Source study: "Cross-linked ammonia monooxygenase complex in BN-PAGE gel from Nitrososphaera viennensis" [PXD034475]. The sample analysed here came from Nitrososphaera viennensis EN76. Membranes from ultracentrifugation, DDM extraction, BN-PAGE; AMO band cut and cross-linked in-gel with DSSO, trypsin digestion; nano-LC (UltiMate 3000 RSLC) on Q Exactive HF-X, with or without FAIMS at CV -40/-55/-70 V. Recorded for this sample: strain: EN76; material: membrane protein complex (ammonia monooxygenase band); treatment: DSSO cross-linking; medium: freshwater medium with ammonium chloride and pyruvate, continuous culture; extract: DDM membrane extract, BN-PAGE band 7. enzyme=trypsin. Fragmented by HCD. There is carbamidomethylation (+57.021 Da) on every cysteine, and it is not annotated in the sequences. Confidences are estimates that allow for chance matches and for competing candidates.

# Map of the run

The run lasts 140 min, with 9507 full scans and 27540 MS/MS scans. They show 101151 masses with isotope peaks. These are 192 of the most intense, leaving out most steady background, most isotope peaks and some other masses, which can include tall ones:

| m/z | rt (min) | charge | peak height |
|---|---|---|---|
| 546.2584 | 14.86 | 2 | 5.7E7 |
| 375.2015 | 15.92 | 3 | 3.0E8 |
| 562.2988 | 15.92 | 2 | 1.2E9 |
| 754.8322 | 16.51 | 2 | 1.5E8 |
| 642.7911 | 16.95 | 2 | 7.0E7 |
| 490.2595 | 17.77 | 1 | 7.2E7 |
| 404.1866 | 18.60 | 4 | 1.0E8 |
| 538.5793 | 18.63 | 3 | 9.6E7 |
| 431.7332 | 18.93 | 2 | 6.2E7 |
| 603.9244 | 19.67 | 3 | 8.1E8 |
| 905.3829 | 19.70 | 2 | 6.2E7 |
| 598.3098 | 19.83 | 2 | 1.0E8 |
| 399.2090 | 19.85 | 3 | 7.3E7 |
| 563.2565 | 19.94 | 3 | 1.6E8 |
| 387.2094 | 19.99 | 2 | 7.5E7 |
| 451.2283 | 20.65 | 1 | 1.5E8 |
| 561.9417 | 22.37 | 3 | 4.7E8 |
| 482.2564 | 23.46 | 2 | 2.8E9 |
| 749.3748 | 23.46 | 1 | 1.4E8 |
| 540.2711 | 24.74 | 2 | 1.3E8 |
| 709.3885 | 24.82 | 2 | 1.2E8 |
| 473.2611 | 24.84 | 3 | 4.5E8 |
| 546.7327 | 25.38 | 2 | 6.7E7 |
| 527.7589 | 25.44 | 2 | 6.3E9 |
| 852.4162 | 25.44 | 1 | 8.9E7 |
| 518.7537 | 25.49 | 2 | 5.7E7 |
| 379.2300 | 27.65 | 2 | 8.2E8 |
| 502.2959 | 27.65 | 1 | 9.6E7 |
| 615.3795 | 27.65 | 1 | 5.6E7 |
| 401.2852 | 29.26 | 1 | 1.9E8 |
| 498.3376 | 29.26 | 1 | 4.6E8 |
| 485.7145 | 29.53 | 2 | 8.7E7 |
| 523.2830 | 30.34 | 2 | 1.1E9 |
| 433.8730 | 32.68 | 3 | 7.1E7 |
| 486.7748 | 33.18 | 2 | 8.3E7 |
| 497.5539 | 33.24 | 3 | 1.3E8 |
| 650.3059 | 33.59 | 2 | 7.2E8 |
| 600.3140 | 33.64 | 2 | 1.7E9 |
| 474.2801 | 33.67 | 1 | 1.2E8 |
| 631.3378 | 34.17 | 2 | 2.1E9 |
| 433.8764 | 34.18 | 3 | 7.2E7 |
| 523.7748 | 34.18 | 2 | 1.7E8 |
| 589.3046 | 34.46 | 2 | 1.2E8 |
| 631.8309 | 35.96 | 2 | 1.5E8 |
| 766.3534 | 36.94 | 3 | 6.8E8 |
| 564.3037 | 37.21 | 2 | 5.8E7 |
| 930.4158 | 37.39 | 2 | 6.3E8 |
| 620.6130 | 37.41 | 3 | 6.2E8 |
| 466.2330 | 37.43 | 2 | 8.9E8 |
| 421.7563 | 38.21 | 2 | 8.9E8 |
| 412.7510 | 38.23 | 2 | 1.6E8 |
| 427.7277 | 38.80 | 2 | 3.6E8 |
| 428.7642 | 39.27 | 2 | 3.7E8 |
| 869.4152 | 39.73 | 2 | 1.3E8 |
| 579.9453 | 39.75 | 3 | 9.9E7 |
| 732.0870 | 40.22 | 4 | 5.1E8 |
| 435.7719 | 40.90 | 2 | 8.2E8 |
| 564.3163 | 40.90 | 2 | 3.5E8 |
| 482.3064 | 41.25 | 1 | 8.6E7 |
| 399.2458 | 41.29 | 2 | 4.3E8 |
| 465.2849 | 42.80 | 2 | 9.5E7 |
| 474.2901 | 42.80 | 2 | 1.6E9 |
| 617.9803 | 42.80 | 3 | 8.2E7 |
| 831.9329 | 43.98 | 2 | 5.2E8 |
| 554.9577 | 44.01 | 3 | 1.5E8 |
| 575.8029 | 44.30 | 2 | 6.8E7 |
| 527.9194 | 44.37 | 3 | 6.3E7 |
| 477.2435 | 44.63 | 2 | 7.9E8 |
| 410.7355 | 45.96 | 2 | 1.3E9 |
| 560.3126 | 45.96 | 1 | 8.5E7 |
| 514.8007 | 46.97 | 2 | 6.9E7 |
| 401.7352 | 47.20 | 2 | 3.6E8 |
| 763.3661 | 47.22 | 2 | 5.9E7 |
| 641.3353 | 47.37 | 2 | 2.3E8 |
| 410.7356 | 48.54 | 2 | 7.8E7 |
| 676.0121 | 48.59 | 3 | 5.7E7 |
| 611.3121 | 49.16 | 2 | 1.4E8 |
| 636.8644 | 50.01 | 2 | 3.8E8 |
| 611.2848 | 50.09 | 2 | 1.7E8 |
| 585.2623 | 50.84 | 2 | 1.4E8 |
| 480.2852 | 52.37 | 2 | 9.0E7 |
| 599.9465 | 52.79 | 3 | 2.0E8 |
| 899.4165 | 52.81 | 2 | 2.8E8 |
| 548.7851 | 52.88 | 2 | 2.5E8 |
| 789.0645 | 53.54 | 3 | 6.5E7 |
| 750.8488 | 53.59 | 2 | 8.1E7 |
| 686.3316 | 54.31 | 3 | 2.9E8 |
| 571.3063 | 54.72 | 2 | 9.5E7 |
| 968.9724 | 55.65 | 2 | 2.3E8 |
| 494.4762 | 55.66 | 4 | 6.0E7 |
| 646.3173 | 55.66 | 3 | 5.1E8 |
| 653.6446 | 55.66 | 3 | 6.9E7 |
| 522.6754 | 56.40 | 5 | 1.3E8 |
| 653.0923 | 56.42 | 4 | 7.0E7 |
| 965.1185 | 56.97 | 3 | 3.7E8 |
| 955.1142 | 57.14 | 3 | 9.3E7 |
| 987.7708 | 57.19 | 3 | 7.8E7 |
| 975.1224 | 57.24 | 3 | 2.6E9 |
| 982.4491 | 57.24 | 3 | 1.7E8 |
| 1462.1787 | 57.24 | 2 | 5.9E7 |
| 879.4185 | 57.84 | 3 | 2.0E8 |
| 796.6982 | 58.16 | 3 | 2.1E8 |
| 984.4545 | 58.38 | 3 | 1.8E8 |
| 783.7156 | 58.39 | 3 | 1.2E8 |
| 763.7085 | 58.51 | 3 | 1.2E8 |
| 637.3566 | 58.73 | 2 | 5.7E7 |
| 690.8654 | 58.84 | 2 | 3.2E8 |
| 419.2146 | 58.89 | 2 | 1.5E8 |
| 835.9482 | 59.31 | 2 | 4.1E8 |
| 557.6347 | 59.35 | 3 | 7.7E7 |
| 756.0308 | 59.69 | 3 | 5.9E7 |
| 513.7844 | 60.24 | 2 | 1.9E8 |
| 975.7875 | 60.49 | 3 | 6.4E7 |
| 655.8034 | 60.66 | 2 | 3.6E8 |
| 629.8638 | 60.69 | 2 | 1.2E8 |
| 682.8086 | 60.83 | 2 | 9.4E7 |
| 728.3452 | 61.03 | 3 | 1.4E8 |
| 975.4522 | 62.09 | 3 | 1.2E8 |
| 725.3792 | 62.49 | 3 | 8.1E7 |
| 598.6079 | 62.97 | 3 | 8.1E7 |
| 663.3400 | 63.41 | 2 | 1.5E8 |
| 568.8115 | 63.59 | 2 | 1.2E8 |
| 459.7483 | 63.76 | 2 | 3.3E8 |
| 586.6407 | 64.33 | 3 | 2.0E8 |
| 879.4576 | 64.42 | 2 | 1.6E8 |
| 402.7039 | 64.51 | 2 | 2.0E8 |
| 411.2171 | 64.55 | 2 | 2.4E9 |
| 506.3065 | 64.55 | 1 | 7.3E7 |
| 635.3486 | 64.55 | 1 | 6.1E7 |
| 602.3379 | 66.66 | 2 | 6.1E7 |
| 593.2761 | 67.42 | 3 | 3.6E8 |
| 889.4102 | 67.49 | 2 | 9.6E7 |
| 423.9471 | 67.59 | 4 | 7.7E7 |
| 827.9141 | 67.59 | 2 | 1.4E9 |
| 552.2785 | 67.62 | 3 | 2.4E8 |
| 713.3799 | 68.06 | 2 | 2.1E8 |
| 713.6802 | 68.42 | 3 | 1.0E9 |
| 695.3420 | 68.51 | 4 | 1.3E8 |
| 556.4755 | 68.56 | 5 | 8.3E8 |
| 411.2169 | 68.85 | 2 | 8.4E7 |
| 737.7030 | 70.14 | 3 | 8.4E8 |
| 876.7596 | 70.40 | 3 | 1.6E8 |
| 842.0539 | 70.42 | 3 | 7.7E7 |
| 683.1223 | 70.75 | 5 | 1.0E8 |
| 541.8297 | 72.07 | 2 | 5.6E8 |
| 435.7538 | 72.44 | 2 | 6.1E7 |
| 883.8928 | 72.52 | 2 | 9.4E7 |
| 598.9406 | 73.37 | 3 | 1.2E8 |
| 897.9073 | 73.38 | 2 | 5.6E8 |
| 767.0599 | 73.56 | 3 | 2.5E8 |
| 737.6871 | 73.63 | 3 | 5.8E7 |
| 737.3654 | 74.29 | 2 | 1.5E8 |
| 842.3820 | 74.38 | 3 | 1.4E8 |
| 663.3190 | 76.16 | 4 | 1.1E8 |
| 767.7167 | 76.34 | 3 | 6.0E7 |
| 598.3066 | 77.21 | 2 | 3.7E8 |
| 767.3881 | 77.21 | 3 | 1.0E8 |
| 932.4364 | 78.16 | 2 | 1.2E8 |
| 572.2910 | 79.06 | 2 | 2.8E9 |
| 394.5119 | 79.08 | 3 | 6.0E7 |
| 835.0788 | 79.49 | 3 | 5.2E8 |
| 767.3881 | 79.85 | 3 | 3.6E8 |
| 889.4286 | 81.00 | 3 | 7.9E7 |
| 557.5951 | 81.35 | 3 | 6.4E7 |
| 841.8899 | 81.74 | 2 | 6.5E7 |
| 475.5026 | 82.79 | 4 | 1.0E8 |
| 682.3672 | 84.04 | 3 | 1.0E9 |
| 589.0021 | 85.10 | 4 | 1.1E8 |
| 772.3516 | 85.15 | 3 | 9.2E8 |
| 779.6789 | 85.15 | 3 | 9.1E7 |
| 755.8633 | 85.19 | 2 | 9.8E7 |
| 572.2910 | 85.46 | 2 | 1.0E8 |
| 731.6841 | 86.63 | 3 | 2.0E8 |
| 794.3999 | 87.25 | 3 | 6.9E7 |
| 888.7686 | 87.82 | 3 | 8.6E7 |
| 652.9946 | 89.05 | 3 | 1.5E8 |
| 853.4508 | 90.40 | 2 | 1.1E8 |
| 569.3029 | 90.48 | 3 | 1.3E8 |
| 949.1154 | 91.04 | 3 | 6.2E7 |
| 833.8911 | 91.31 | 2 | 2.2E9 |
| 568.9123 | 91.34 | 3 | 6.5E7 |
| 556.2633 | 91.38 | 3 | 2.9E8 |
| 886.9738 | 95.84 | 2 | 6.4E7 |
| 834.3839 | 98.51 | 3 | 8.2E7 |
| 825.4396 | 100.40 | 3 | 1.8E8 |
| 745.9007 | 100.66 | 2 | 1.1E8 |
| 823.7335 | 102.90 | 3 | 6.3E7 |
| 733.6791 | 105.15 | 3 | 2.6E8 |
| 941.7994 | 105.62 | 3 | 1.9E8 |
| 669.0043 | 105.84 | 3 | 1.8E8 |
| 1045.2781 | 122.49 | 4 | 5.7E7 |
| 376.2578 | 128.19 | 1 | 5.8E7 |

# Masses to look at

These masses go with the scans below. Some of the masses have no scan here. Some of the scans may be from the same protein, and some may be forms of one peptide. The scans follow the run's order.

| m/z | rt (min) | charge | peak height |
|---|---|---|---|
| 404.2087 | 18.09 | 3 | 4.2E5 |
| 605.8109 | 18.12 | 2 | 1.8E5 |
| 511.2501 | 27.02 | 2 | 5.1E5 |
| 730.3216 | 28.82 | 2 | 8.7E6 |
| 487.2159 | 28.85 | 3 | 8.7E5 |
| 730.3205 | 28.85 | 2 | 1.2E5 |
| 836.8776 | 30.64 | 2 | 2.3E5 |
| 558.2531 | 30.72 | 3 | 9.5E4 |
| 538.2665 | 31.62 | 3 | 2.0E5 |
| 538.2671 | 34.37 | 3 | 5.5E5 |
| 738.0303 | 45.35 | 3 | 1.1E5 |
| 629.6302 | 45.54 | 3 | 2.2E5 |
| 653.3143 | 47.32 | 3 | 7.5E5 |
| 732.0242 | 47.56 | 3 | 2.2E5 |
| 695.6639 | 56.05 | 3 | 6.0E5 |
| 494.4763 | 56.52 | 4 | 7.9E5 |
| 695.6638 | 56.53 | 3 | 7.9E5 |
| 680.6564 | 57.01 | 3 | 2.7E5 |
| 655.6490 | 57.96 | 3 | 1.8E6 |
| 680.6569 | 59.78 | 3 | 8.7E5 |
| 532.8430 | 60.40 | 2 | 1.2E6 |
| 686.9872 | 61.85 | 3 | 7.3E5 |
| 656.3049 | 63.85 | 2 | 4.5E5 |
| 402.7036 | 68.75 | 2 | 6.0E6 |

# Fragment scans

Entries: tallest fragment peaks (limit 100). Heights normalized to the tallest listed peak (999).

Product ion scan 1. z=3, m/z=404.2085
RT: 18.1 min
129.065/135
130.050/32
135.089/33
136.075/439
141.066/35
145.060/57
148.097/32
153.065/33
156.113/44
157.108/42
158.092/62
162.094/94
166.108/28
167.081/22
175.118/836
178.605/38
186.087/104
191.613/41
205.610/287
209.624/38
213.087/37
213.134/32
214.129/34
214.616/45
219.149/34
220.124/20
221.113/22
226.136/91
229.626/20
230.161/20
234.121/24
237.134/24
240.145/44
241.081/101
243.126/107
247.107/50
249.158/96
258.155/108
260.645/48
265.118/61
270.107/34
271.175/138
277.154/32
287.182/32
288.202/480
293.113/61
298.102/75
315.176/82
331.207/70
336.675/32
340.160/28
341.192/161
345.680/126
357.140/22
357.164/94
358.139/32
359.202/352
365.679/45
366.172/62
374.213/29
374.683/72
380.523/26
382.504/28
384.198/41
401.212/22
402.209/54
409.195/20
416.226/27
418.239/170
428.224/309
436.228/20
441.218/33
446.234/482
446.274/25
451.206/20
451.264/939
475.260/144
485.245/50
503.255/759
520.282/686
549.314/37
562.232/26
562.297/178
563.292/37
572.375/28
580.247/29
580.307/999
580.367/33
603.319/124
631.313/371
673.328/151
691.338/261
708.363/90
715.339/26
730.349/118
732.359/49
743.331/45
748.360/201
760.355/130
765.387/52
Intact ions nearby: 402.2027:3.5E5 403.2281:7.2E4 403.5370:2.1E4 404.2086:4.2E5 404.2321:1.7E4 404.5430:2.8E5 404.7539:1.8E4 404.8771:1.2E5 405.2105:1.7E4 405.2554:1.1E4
Marked peaks:
  175.12 y1
  288.20 y2
  451.26 y3
  226.14 y3++
  580.31 y4
  708.36 y5
  765.39 y6
  258.16 b2
  359.20 b3
  446.23 b4
  503.26 b5
  631.31 b6
  760.36 b7
  157.11 y1-H2O
  158.09 y1-NH3
  271.18 y2-NH3
  562.30 y4-H2O
  691.34 y5-NH3
  345.68 y5-H2O++
  748.36 y6-NH3
  374.68 y6-NH3++
  240.15 b2-H2O
  341.19 b3-H2O
  428.22 b4-H2O
  214.62 b4-H2O++
  485.25 b5-H2O
  243.13 b5-H2O++
  743.33 b7-NH3
  230.16 a2
  331.21 a3
  418.24 a4
  475.26 a5
  603.32 a6
  732.36 a7
  145.06 int(SG)
  186.09 int(GQ)
  249.16 int(YI-CO)
  265.12 int(EY-CO)
  277.15 int(YI)
  293.11 int(EY)
  136.08 immonium Y
Best candidate: RTTSGQEYIR - 0.99

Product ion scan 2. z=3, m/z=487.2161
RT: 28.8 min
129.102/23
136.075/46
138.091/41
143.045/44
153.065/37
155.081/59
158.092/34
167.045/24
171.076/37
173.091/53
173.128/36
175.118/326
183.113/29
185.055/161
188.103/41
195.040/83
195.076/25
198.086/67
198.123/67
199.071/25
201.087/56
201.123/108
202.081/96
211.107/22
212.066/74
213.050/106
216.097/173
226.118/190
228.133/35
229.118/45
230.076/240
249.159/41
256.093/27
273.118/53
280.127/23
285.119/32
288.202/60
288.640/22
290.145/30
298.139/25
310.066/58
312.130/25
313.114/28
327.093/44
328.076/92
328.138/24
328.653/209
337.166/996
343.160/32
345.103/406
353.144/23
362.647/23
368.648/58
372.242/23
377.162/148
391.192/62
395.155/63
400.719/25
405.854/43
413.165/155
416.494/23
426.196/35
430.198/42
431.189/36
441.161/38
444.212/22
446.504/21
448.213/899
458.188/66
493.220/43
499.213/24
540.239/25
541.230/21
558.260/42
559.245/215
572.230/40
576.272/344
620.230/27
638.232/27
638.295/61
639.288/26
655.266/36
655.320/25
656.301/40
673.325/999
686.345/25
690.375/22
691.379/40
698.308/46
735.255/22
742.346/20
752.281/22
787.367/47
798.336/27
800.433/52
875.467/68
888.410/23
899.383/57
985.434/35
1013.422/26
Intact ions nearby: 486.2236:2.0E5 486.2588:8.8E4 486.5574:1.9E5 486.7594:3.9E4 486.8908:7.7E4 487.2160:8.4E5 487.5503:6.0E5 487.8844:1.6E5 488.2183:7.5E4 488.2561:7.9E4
Marked peaks:
  175.12 y1
  290.15 y2
  391.19 y3
  448.21 y4
  576.27 y5
  288.64 y5++
  673.33 y6
  337.17 y6++
  787.37 y7
  888.41 y8
  230.08 b2
  345.10 b3
  458.19 b4
  572.23 b5
  158.09 y1-NH3
  273.12 y2-NH3
  430.20 y4-H2O
  431.19 y4-NH3
  216.10 y4-NH3++
  558.26 y5-H2O
  559.25 y5-NH3
  280.13 y5-NH3++
  655.32 y6-H2O
  656.30 y6-NH3
  328.65 y6-NH3++
  985.43 y9-NH3
  493.22 y9-NH3++
  212.07 b2-H2O
  213.05 b2-NH3
  327.09 b3-H2O
  328.08 b3-NH3
  441.16 b4-NH3
  655.27 b6-H2O
  202.08 a2
  198.12 int(PQ-CO)
  201.12 int(DL-CO)
  226.12 int(PQ)
  228.13 int(LN)
  229.12 int(DL)
  343.16 int(NDL)
  499.21 int(PQGTD)
Best candidate: DNDLNTNPQGTDR - 0.99

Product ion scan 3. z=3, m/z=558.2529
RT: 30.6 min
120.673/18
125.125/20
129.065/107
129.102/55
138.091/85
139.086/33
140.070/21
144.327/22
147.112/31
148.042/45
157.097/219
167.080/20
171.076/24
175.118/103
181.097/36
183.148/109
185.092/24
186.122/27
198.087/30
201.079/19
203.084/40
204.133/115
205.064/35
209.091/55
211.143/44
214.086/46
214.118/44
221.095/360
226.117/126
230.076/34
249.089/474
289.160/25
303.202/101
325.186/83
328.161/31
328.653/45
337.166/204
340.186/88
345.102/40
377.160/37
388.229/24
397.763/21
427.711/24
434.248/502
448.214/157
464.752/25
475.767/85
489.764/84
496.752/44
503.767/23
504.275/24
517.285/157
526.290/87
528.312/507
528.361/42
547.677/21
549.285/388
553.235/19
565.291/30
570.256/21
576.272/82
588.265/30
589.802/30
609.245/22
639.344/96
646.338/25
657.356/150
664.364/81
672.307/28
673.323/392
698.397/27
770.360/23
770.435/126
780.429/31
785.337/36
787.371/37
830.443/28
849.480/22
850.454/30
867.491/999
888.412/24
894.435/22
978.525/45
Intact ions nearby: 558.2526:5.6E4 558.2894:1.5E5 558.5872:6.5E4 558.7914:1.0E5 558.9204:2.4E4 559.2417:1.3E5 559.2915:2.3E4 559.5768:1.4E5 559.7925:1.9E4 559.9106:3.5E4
Relative to scan 2, this peptide measures about 213.11 Da heavier. The peaks in common include scan 2's y1, y4, y5, y6, y6++, y7 and y8. Moved by the same mass: scan 2's b5 to 785.34 (b7 here).
Marked peaks:
  175.12 y1
  448.21 y4
  576.27 y5
  673.32 y6
  337.17 y6++
  787.37 y7
  888.41 y8
  214.12 b2
  785.34 b7
  328.16 y6-H2O++
  328.65 y6-NH3++
  186.12 a2
Best candidate: VNDNDLNTNPQGTDR - 0.99

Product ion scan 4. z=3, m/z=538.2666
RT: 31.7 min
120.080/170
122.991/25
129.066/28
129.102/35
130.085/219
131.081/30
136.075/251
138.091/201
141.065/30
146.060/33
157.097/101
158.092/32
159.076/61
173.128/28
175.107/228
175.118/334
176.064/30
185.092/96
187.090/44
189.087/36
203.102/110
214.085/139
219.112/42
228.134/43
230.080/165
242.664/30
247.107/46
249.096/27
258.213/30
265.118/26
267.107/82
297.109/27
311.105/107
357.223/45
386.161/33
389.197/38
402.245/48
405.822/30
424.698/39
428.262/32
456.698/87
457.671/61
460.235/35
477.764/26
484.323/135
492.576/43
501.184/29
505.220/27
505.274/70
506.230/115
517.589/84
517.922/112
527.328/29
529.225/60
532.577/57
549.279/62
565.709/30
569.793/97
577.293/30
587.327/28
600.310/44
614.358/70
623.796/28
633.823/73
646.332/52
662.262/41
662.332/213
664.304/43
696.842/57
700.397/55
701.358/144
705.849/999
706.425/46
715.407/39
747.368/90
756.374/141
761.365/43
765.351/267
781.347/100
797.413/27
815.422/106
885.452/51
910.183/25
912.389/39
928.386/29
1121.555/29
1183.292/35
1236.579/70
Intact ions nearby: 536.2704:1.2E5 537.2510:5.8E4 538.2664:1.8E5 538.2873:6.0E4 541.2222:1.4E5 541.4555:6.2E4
Marked peaks:
  175.12 y1
  577.29 y5
  505.27 y8++
  569.79 y9++
  633.82 y10++
  705.85 y12++
  756.37 y13++
  203.10 b2
  662.33 b12++
  158.09 y1-NH3
  1121.56 y9-NH3
  696.84 y12-H2O++
  747.37 y13-H2O++
  185.09 b2-H2O
  175.11 a2
  357.22 int(RVT)
  136.08 immonium Y
Best candidate: TTSGQEYIRVTSDR - 0.99

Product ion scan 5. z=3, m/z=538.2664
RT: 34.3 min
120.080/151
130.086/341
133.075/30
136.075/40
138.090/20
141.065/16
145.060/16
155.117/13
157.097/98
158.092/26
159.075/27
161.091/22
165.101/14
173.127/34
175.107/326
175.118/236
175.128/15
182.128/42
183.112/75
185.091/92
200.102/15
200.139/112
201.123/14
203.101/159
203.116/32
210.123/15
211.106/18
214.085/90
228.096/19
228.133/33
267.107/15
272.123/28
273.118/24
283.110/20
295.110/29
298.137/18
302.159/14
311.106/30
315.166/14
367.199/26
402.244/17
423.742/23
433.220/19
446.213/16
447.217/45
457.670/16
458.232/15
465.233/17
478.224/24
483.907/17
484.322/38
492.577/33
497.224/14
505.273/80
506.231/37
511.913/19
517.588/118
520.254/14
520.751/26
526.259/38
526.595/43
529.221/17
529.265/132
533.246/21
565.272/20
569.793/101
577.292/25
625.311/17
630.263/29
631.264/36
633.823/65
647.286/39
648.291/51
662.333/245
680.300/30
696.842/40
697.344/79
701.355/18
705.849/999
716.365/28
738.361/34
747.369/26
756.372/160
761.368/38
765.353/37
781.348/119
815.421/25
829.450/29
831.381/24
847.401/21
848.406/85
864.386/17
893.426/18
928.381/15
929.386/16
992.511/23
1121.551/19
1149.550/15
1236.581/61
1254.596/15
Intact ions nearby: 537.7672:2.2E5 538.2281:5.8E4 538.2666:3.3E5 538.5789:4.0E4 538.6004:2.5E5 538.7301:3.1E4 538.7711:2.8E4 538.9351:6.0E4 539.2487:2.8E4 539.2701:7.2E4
The same precursor as scan 4, but 3 min later. The peaks in common include that scan's b12++, y1, y5, y8++, y9++, y10++, y12++ and y13++.
Marked peaks:
  175.12 y1
  478.22 y4
  577.29 y5
  367.20 y6++
  423.74 y7++
  505.27 y8++
  569.79 y9++
  633.82 y10++
  705.85 y12++
  756.37 y13++
  203.10 b2
  662.33 b12++
  158.09 y1-NH3
  273.12 y2-NH3
  716.37 y6-NH3
  829.45 y7-NH3
  992.51 y8-NH3
  1121.55 y9-NH3
  625.31 y10-NH3++
  696.84 y12-H2O++
  747.37 y13-H2O++
  185.09 b2-H2O
  272.12 b3-H2O
  175.11 a2
  145.06 int(SG)
  173.13 int(VT-CO)
  183.11 int(VT-H2O)
  201.12 int(VT)
  136.08 immonium Y
Best candidate: TTSGQEYIRVTSDR - 0.99

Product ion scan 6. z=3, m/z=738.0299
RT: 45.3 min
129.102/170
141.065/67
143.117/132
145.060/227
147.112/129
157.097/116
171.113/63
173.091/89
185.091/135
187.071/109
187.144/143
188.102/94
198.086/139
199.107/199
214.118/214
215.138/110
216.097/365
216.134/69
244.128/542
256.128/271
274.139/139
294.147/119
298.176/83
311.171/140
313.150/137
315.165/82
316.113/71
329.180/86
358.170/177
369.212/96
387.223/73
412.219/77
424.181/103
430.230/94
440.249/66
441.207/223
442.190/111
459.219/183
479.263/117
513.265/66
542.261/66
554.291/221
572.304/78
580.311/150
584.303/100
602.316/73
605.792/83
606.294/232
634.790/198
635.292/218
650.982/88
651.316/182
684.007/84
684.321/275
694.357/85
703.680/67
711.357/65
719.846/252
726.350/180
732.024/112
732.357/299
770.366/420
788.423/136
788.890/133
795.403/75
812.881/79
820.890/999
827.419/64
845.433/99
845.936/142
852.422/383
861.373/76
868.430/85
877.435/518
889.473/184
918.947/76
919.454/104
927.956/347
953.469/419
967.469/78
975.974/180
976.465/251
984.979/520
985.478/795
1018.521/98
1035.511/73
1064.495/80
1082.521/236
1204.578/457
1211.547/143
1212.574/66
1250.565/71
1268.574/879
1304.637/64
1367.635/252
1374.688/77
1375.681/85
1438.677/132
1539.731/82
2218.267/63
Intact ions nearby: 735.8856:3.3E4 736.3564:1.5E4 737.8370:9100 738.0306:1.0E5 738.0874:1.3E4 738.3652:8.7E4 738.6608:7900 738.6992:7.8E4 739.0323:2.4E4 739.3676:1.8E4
Marked peaks:
  147.11 y1
  294.15 y2
  479.26 y4
  580.31 y5
  694.36 y6
  795.40 y7
  852.42 y8
  953.47 y9
  1082.52 y10
  1211.55 y11
  1268.57 y12
  634.79 y12++
  1367.64 y13
  684.32 y13++
  1438.68 y14
  719.85 y14++
  1539.73 y15
  770.37 y15++
  820.89 y16++
  877.44 y17++
  927.96 y18++
  984.98 y19++
  145.06 b2
  244.13 b3
  358.17 b4
  459.22 b5
  572.30 b6
  845.43 b9
  129.10 y1-H2O
  788.42 y8-CH4SO
  889.47 y9-CH4SO
  1064.50 y10-H2O
  1204.58 y12-CH4SO
  1250.57 y12-H2O
  1374.69 y14-CH4SO
  788.89 y16-CH4SO++
  868.43 y17-H2O++
  918.95 y18-H2O++
  975.97 y19-H2O++
  976.47 y19-NH3++
  441.21 b5-H2O
  442.19 b5-NH3
  554.29 b6-H2O
  827.42 b9-H2O
  216.13 a3
  732.02 precursor-H2O+++
  732.36 precursor-NH3+++
  143.12 int(AV-CO)
  157.10 int(GV)
  171.11 int(AV)
  173.09 int(TA)
  187.07 int(GE)
  187.14 int(TL-CO)
  188.10 int(NT-CO)
  198.09 int(NT-H2O)
  214.12 int(VN)
  215.14 int(TL)
  216.10 int(NT)
  256.13 int(TTA-H2O)
  274.14 int(TTA)
  311.17 int(NTL-H2O)
  315.17 int(VNT)
  316.11 int(GEE)
  329.18 int(NTL)
  387.22 int(LTTA)
  430.23 int(NTLT)
  635.29 y12++ 13C
  919.45 y18-H2O++ 13C
  985.48 y19++ 13C
  1375.68 y14-CH4SO 13C
Best candidate: SGVNTLTTAVGEETGTNTGKM(ox)K - 0.99

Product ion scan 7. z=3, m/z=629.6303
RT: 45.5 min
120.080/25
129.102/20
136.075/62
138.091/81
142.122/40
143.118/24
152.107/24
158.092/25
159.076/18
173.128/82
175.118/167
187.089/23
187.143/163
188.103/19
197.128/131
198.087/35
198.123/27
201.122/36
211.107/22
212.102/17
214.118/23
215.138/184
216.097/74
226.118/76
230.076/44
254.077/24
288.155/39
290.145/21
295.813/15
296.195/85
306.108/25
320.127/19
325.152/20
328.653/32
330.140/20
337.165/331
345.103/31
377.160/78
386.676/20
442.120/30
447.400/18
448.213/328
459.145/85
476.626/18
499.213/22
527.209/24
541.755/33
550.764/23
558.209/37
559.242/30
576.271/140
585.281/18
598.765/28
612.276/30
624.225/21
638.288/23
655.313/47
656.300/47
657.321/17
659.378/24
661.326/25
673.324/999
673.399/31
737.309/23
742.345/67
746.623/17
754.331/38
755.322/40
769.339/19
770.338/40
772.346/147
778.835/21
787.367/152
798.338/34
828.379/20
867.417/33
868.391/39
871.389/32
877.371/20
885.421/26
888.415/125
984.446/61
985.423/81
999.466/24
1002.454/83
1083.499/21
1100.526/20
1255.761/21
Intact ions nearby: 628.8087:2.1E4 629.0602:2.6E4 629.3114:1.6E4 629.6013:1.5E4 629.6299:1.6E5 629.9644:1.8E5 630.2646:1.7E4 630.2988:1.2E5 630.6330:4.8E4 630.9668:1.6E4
Against scan 3, this peptide measures about 214.13 Da heavier. Shared peaks include scan 3's y1, y4, y5, y6, y6++, y7 and y8. Moved by the same mass: scan 3's b7 to 999.47 (b9 here).
Marked peaks:
  175.12 y1
  290.15 y2
  448.21 y4
  576.27 y5
  673.32 y6
  337.17 y6++
  787.37 y7
  888.42 y8
  1002.45 y9
  215.14 b2
  657.32 b6
  772.35 b7
  885.42 b8
  999.47 b9
  1100.53 b10
  158.09 y1-NH3
  216.10 y4-NH3++
  559.24 y5-NH3
  655.31 y6-H2O
  656.30 y6-NH3
  328.65 y6-NH3++
  770.34 y7-NH3
  871.39 y8-NH3
  984.45 y9-H2O
  985.42 y9-NH3
  778.84 y14-NH3++
  197.13 b2-H2O
  296.20 b3-H2O
  754.33 b7-H2O
  755.32 b7-NH3
  867.42 b8-H2O
  1083.50 b10-NH3
  187.14 a2
  159.08 int(GT)
  173.13 int(TV-CO)
  198.12 int(PQ-CO)
  201.12 int(TV)
  212.10 int(NP)
  214.12 int(VN)
  226.12 int(PQ)
  230.08 int(ND)
  330.14 int(NTN)
  345.10 int(DND)
  459.15 int(NDND)
  499.21 int(PQGTD)
Best candidate: ITVNDNDLNTNPQGTDR - 0.99

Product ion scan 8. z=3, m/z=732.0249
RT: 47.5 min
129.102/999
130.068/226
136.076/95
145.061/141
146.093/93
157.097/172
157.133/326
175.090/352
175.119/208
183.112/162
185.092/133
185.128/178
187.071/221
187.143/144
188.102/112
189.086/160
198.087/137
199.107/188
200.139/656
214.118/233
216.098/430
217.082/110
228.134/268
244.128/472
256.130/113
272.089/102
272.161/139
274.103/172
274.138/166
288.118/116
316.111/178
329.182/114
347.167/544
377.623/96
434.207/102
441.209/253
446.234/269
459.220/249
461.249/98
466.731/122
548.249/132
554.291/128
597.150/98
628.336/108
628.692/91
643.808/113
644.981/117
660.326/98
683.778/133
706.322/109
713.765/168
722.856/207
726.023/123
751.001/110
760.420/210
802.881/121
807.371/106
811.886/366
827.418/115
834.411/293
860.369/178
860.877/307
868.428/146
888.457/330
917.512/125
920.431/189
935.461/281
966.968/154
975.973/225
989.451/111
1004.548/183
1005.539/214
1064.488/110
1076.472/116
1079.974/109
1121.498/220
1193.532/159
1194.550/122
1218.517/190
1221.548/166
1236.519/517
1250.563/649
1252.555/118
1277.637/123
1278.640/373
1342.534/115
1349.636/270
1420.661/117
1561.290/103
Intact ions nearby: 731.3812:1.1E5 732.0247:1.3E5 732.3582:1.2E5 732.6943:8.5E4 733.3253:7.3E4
Marked peaks: -
Best candidate: no confident match

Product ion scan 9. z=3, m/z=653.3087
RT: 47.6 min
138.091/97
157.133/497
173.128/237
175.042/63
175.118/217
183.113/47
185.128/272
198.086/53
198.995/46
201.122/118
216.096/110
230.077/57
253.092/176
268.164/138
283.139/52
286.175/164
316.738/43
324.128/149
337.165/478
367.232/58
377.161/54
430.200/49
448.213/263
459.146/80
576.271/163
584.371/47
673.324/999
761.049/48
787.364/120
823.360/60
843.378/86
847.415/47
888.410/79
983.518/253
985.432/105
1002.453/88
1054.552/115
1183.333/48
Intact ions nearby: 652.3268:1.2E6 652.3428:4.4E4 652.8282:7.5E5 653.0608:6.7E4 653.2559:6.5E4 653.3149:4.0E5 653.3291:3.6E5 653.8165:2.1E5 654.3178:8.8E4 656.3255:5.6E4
Against scan 7, this peptide measures about 71.04 Da heavier. The peaks in common include scan 7's y1, y4, y5, y6, y6++, y7, y8 and y9. Moved by the same mass: that scan's b2 to 286.18 (b3 here), b7 to 843.38 (b8 here).
Marked peaks:
  175.12 y1
  448.21 y4
  576.27 y5
  673.32 y6
  337.17 y6++
  787.36 y7
  888.41 y8
  1002.45 y9
  185.13 b2
  286.18 b3
  843.38 b8
  430.20 y4-H2O
  216.10 y4-NH3++
  985.43 y9-NH3
  268.16 b3-H2O
  367.23 b4-H2O
  157.13 a2
  173.13 int(TV-CO)
  183.11 int(TV-H2O)
  201.12 int(TV)
  230.08 int(ND)
  283.14 int(PQG)
  459.15 int(NDND)
Best candidate: AITVNDNDLNTNPQGTDR - 0.99

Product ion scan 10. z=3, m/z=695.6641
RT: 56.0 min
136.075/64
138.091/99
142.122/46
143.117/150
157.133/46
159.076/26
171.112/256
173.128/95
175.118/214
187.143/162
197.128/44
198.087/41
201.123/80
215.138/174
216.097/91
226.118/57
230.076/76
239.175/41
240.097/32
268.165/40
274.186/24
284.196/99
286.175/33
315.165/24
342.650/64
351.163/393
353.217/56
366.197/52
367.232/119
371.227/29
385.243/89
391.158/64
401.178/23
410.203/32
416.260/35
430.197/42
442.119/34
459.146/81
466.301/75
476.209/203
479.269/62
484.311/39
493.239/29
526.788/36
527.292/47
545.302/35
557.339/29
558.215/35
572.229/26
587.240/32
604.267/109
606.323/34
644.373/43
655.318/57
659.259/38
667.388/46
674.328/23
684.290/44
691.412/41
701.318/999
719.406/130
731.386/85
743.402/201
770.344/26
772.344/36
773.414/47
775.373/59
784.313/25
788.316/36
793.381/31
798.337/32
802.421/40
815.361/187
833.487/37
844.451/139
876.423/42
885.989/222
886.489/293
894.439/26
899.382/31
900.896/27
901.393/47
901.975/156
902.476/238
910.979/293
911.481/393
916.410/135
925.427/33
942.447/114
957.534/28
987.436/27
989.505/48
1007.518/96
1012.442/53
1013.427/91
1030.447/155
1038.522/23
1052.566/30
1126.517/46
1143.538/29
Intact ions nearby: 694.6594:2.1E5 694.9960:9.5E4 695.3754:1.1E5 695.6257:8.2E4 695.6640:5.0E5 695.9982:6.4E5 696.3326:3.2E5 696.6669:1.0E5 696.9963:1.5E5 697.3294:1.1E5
Marked peaks:
  175.12 y1
  476.21 y4
  604.27 y5
  701.32 y6
  351.16 y6++
  815.36 y7
  916.41 y8
  1030.45 y9
  1143.54 y10
  901.39 y16++
  171.11 b2
  284.20 b3
  385.24 b4
  484.31 b5
  942.45 b9
  401.18 y3-H2O
  587.24 y5-NH3
  684.29 y6-NH3
  342.65 y6-NH3++
  798.34 y7-NH3
  899.38 y8-NH3
  1012.44 y9-H2O
  1013.43 y9-NH3
  1126.52 y10-NH3
  367.23 b4-H2O
  466.30 b5-H2O
  925.43 b9-NH3
  143.12 a2
  173.13 int(TV-CO)
  187.14 int(IT-CO)
  197.13 int(IT-H2O)
  198.09 int(NT-H2O)
  201.12 int(TV)
  215.14 int(IT)
  216.10 int(NT)
  226.12 int(PQ)
  230.08 int(ND)
  268.17 int(AIT-H2O)
  286.18 int(AIT)
  315.17 int(TVN)
  459.15 int(NDND)
Best candidate: VAITVNDNDLNTNPQGT(fo)DR - 0.85

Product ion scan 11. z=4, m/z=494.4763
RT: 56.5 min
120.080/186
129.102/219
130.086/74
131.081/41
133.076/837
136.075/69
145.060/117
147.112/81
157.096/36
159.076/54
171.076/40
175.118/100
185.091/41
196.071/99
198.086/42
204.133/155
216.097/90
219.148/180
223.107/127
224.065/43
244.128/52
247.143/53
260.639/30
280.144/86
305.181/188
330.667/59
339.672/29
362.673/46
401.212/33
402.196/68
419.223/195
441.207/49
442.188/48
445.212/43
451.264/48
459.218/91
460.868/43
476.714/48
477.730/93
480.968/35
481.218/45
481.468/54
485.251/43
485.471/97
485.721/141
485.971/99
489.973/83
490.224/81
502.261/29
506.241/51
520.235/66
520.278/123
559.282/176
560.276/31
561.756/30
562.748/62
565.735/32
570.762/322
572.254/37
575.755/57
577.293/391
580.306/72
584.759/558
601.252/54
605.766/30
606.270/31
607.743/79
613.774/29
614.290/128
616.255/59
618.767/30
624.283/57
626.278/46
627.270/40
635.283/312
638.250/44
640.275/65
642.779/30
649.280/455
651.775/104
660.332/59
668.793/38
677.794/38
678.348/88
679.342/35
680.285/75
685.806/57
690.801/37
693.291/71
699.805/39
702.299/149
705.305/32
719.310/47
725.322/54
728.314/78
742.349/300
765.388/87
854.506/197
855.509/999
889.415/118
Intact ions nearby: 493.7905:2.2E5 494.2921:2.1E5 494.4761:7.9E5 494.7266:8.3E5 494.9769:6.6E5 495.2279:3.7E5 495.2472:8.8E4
Compared with scan 6, the neutral mass is about 237.19 Da lighter. Shared peaks include scan 6's b2, b3, b5 and y1. Moved by the same mass, divided by the ion's charge: that scan's y13++ to 565.74 (y11++ here), y14++ to 601.25 (y12++ here), y15++ to 651.78 (y13++ here), y16++ to 702.30 (y14++ here).
Marked peaks:
  147.11 y1
  204.13 y2
  305.18 y3
  419.22 y4
  260.64 y5++
  577.29 y6
  339.67 y7++
  565.74 y11++
  601.25 y12++
  651.78 y13++
  702.30 y14++
  145.06 b2
  244.13 b3
  459.22 b5
  129.10 y1-H2O
  130.09 y1-NH3
  401.21 y4-H2O
  402.20 y4-NH3
  502.26 y5-H2O
  559.28 y6-H2O
  280.14 y6-H2O++
  660.33 y7-H2O
  330.67 y7-H2O++
  693.29 y14-H2O++
  441.21 b5-H2O
  442.19 b5-NH3
  489.97 precursor-H2O++++
  490.22 precursor-NH3++++
Best candidate: SGVNTLTTAVGEETGTNTGK and a calcium ion in place of two protons (+37.947 Da), position not fixed by the fragments - 0.90

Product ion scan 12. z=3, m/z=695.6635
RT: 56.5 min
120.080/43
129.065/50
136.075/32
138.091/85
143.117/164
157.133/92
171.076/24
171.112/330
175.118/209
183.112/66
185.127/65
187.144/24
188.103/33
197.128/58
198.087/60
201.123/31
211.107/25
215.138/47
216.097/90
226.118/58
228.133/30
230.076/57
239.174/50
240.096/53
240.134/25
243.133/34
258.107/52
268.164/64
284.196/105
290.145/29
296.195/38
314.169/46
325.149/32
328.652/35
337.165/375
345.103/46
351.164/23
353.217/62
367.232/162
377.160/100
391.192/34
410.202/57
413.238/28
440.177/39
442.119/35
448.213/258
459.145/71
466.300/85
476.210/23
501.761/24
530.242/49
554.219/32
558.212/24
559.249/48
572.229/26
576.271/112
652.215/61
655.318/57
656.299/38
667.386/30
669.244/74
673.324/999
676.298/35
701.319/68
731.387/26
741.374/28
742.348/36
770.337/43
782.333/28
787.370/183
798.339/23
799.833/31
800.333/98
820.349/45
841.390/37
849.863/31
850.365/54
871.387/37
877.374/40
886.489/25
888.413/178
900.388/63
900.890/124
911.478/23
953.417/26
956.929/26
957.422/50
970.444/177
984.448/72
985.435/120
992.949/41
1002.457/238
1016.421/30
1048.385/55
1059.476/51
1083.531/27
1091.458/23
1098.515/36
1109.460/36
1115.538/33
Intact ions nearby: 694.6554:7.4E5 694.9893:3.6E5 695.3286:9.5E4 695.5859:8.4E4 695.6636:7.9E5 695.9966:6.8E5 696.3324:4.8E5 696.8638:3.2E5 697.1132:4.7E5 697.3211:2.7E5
Marked peaks:
  175.12 y1
  290.15 y2
  391.19 y3
  448.21 y4
  576.27 y5
  673.32 y6
  337.17 y6++
  787.37 y7
  888.41 y8
  1002.46 y9
  1115.54 y10
  171.11 b2
  284.20 b3
  413.24 b4
  741.37 b7
  970.44 b9
  1083.53 b10
  216.10 y4-NH3++
  559.25 y5-NH3
  655.32 y6-H2O
  656.30 y6-NH3
  328.65 y6-NH3++
  770.34 y7-NH3
  871.39 y8-NH3
  984.45 y9-H2O
  985.44 y9-NH3
  1098.52 y10-NH3
  953.42 b9-NH3
  143.12 a2
  157.13 int(AI-CO)
  185.13 int(AI)
  215.14 int(IT(fo)-CO)
  226.12 int(PQ)
  228.13 int(LN)
  230.08 int(ND)
  243.13 int(IT(fo))
  314.17 int(AIT(fo))
  345.10 int(DND)
  459.15 int(NDND)
Best candidate: VAIT(fo)VNDNDLNTNPQGTDR - 0.45

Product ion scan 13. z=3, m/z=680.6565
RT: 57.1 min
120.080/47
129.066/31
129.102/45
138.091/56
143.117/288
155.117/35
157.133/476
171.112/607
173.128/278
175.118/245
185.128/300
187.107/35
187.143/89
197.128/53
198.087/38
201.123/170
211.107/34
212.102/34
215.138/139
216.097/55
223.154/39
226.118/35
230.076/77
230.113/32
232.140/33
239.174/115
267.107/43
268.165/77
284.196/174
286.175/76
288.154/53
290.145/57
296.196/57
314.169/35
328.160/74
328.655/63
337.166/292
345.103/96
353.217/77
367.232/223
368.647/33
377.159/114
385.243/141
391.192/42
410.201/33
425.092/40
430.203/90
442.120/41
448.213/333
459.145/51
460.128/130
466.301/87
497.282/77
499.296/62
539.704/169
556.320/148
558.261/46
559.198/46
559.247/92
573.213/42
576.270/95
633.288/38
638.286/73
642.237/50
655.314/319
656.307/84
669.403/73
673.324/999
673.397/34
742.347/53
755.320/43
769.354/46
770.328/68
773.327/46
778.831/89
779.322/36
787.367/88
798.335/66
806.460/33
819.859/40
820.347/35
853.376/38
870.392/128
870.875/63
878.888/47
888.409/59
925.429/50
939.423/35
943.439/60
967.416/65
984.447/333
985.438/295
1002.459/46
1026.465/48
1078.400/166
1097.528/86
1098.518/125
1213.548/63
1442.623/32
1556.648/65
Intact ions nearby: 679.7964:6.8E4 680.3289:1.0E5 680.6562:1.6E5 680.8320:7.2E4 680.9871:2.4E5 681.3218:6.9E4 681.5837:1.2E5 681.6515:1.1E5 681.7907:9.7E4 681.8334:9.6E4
Marked peaks:
  175.12 y1
  290.15 y2
  391.19 y3
  448.21 y4
  576.27 y5
  673.32 y6
  337.17 y6++
  787.37 y7
  888.41 y8
  985.44 y9
  1098.52 y10
  1213.55 y11
  1556.65 y14
  778.83 y14++
  878.89 y16++
  171.11 b2
  284.20 b3
  385.24 b4
  430.20 y4-H2O
  216.10 y4-NH3++
  558.26 y5-H2O
  559.25 y5-NH3
  655.31 y6-H2O
  328.16 y6-H2O++
  328.66 y6-NH3++
  769.35 y7-H2O
  967.42 y9-H2O
  367.23 b4-H2O
  466.30 b5-H2O
  925.43 b9-NH3
  143.12 a2
  157.13 int(AI-CO)
  173.13 int(TV-CO)
  185.13 int(AI)
  187.14 int(IT-CO)
  197.13 int(IT-H2O)
  201.12 int(TV)
  211.11 int(LN(-nh3))
  212.10 int(NP)
  215.14 int(IT)
  226.12 int(PQ)
  230.08 int(ND)
  268.17 int(AIT-H2O)
  286.18 int(AIT)
  345.10 int(DND)
  459.15 int(NDND)
Best candidate: VAITVNDNDLN(-nh3)TNPQGTDR - 0.50 or VAITVNDN(-nh3)DLNTNPQGTDR - 0.10 or VAITVN(-nh3)DNDLNTNPQGTDR - 0.10

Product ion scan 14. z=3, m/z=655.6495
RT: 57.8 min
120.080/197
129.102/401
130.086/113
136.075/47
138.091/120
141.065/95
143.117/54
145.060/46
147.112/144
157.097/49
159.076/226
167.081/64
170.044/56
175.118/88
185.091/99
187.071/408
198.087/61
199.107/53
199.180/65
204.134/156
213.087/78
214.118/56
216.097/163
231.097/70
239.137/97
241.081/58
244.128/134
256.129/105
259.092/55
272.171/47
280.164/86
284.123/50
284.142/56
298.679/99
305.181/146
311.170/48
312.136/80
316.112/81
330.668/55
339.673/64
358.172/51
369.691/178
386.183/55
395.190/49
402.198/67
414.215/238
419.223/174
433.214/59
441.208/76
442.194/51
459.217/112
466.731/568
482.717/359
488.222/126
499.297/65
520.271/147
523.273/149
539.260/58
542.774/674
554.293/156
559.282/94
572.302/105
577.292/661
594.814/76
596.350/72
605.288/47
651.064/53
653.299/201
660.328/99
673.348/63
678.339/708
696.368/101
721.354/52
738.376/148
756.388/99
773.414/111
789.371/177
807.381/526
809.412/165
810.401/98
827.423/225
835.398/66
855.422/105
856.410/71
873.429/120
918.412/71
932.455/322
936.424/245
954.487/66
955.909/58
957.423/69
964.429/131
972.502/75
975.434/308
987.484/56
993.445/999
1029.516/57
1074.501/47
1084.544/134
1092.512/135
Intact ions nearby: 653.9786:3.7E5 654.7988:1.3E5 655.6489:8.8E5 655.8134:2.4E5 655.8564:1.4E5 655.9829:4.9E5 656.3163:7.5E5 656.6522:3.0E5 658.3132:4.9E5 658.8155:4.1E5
Compared with scan 11, the neutral mass is about 9.95 Da lighter. The peaks in common include scan 11's b3, b5, y1, y2, y3, y4, y6 and y7++.
Marked peaks:
  147.11 y1
  204.13 y2
  305.18 y3
  419.22 y4
  520.27 y5
  577.29 y6
  678.34 y7
  339.67 y7++
  807.38 y8
  936.42 y9
  993.45 y10
  1092.51 y11
  145.06 b2
  244.13 b3
  358.17 b4
  459.22 b5
  572.30 b6
  673.35 b7
  873.43 b9
  972.50 b10
  1029.52 b11
  129.10 y1-H2O
  130.09 y1-NH3
  402.20 y4-NH3
  559.28 y6-H2O
  660.33 y7-H2O
  330.67 y7-H2O++
  789.37 y8-H2O
  395.19 y8-H2O++
  918.41 y9-H2O
  975.43 y10-H2O
  488.22 y10-H2O++
  1074.50 y11-H2O
  441.21 b5-H2O
  442.19 b5-NH3
  554.29 b6-H2O
  855.42 b9-H2O
  856.41 b9-NH3
  954.49 b10-H2O
  141.07 int(TG-H2O)
  157.10 int(GV)
  159.08 int(TG)
  187.07 int(GE)
  198.09 int(NT-H2O)
  213.09 int(TT(fo)-H2O)
  214.12 int(VN)
  216.10 int(NT)
  231.10 int(TT(fo))
  241.08 int(EE-H2O)
  259.09 int(EE)
  316.11 int(GEE)
Best candidate: SGVNTLTT(fo)AVGEETGTNTGK - 0.70 or SGVNTLT(fo)TAVGEETGTNTGK - 0.10

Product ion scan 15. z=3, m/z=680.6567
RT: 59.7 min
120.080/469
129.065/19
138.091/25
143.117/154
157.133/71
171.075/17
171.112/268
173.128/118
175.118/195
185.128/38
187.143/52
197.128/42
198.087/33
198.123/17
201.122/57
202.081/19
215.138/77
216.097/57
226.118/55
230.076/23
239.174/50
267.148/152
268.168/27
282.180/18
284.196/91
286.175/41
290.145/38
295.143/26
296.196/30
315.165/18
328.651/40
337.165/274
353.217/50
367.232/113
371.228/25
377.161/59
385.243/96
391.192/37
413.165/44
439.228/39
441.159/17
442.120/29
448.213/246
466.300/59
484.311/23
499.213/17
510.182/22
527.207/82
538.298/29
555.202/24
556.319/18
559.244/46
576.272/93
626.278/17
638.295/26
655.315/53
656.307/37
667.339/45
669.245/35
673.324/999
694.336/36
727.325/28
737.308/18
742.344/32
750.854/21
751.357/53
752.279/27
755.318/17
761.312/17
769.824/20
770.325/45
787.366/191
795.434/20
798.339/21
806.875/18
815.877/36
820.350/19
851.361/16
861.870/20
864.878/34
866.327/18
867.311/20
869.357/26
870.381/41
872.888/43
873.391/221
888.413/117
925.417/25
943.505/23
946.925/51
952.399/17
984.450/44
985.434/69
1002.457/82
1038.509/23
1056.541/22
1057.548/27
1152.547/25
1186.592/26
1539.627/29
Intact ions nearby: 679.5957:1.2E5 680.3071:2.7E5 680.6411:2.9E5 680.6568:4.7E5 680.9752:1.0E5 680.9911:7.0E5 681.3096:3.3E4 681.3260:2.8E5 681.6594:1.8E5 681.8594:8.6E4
Marked peaks:
  175.12 y1
  290.15 y2
  391.19 y3
  448.21 y4
  576.27 y5
  673.32 y6
  337.17 y6++
  787.37 y7
  888.41 y8
  1002.46 y9
  171.11 b2
  284.20 b3
  385.24 b4
  484.31 b5
  925.42 b9
  1038.51 b10
  1152.55 b11
  216.10 y4-NH3++
  559.24 y5-NH3
  655.32 y6-H2O
  328.65 y6-NH3++
  984.45 y9-H2O
  985.43 y9-NH3
  1539.63 y14-NH3
  769.82 y14-H2O++
  870.38 y16-NH3++
  367.23 b4-H2O
  466.30 b5-H2O
  143.12 a2
  157.13 int(AI-CO)
  173.13 int(TV-CO)
  185.13 int(AI)
  187.14 int(IT-CO)
  197.13 int(IT-H2O)
  198.12 int(PQ-CO)
  201.12 int(TV)
  202.08 int(ND-CO)
  215.14 int(IT)
  226.12 int(PQ)
  230.08 int(ND)
  286.18 int(AIT)
  315.17 int(TVN)
  441.16 int(DN(-nh3)DL)
  442.12 int(NDN(-nh3)D)
  499.21 int(PQGTD)
Best candidate: VAITVNDN(-nh3)DLNTNPQGTDR - 0.35 or VAITVN(-nh3)DNDLNTNPQGTDR - 0.35

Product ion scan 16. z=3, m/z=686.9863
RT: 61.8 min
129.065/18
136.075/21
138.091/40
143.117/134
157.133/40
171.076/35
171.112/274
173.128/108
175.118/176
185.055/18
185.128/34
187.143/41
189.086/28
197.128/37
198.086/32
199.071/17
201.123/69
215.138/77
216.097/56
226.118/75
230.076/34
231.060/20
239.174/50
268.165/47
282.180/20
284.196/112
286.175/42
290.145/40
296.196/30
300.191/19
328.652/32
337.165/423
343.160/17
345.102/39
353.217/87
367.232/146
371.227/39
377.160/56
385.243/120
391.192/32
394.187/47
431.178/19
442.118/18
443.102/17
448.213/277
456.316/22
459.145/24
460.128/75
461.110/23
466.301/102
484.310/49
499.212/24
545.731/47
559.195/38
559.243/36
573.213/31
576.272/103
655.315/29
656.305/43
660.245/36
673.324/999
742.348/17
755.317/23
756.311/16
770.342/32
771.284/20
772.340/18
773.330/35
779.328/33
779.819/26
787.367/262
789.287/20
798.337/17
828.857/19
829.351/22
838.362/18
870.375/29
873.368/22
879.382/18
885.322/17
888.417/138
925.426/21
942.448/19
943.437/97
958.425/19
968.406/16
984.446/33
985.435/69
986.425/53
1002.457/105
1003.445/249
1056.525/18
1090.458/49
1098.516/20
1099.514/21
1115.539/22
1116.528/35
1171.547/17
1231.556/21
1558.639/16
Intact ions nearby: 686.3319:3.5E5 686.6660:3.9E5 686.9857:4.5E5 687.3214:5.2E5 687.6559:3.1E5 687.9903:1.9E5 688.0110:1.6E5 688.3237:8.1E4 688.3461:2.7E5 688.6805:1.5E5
Against scan 10, this peptide measures about 26.03 Da lighter. Recurring here: scan 10's b2, b3, b4, b5 and y1.
Marked peaks:
  175.12 y1
  290.15 y2
  391.19 y3
  448.21 y4
  576.27 y5
  673.32 y6
  337.17 y6++
  787.37 y7
  394.19 y7++
  888.42 y8
  1003.45 y9
  1116.53 y10
  1231.56 y11
  171.11 b2
  284.20 b3
  385.24 b4
  484.31 b5
  943.44 b9
  1056.53 b10
  1171.55 b11
  216.10 y4-NH3++
  559.24 y5-NH3
  655.32 y6-H2O
  656.31 y6-NH3
  328.65 y6-NH3++
  770.34 y7-NH3
  985.44 y9-H2O
  1098.52 y10-H2O
  779.33 y14-H2O++
  779.82 y14-NH3++
  828.86 y15-H2O++
  829.35 y15-NH3++
  879.38 y16-H2O++
  367.23 b4-H2O
  466.30 b5-H2O
  925.43 b9-H2O
  143.12 a2
  456.32 a5
  157.13 int(AI-CO)
  173.13 int(TV-CO)
  185.13 int(AI)
  187.14 int(IT-CO)
  197.13 int(IT-H2O)
  201.12 int(TV)
  215.14 int(IT)
  226.12 int(PQ)
  230.08 int(ND)
  231.06 int(DN(deam))
  268.17 int(AIT-H2O)
  286.18 int(AIT)
  345.10 int(NDN(deam))
  460.13 int(NDN(deam)D)
  499.21 int(PQGTD)
  1099.51 y10-H2O 13C
Best candidate: VAITVNDN(deam)DLN(deam)TNPQGTDR - 0.55 or VAITVN(deam)DNDLN(deam)TNPQGTDR - 0.40

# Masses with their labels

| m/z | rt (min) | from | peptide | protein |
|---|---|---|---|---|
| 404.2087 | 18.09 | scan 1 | RTTSGQEYIR | Uncharacterized protein (A0A060HS03) |
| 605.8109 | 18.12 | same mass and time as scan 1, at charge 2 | RTTSGQEYIR | Uncharacterized protein (A0A060HS03) |
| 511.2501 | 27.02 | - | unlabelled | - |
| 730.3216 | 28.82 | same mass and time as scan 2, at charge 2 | DNDLNTNPQGTDR | Uncharacterized protein (A0A060HS03) |
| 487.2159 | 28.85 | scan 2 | DNDLNTNPQGTDR | Uncharacterized protein (A0A060HS03) |
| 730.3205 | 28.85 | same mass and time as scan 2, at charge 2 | DNDLNTNPQGTDR | Uncharacterized protein (A0A060HS03) |
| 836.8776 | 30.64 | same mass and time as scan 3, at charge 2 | VNDNDLNTNPQGTDR | Uncharacterized protein (A0A060HS03) |
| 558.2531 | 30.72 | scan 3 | VNDNDLNTNPQGTDR | Uncharacterized protein (A0A060HS03) |
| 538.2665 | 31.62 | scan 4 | TTSGQEYIRVTSDR | Uncharacterized protein (A0A060HS03) |
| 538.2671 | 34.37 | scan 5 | TTSGQEYIRVTSDR | Uncharacterized protein (A0A060HS03) |
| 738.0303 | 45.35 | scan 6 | SGVNTLTTAVGEETGTNTGKM(ox)K | Uncharacterized protein (A0A060HS03) |
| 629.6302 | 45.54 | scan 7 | ITVNDNDLNTNPQGTDR | Uncharacterized protein (A0A060HS03) |
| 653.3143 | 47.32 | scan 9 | AITVNDNDLNTNPQGTDR | Uncharacterized protein (A0A060HS03) |
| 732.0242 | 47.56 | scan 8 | unlabelled | - |
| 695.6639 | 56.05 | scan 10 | VAITVNDNDLNTNPQGT(fo)DR | Uncharacterized protein (A0A060HS03) |
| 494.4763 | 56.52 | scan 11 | SGVNTLTTAVGEETGTNTGK + a calcium ion in place of two protons (+37.947 Da) (site open) | Uncharacterized protein (A0A060HS03) |
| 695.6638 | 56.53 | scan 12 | VAIT(fo)VNDNDLNTNPQGTDR (only a guess) | Uncharacterized protein (A0A060HS03), if the peptide is right |
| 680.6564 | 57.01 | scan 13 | VAITVNDNDLN(-nh3)TNPQGTDR (only a guess) | Uncharacterized protein (A0A060HS03), if the peptide is right |
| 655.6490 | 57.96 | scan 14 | SGVNTLTT(fo)AVGEETGTNTGK (uncertain) | Uncharacterized protein (A0A060HS03), if the peptide is right |
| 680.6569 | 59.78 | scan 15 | VAITVNDN(-nh3)DLNTNPQGTDR (only a guess) | Uncharacterized protein (A0A060HS03), if the peptide is right |
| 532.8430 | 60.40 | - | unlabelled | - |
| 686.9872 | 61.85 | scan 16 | VAITVNDN(deam)DLN(deam)TNPQGTDR (site uncertain) | Uncharacterized protein (A0A060HS03) |
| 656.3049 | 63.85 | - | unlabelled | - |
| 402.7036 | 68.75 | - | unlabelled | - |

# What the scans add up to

- Scans 1, 2, 3, 4, 5, 6, 7, 9, 10, 11 and 16: 9 peptides of Uncharacterized protein (NVIE_016740, A0A060HS03). These scans cover residues 849-903 of its 1202 residues. Scans 12, 13, 14 and 15 may belong here too.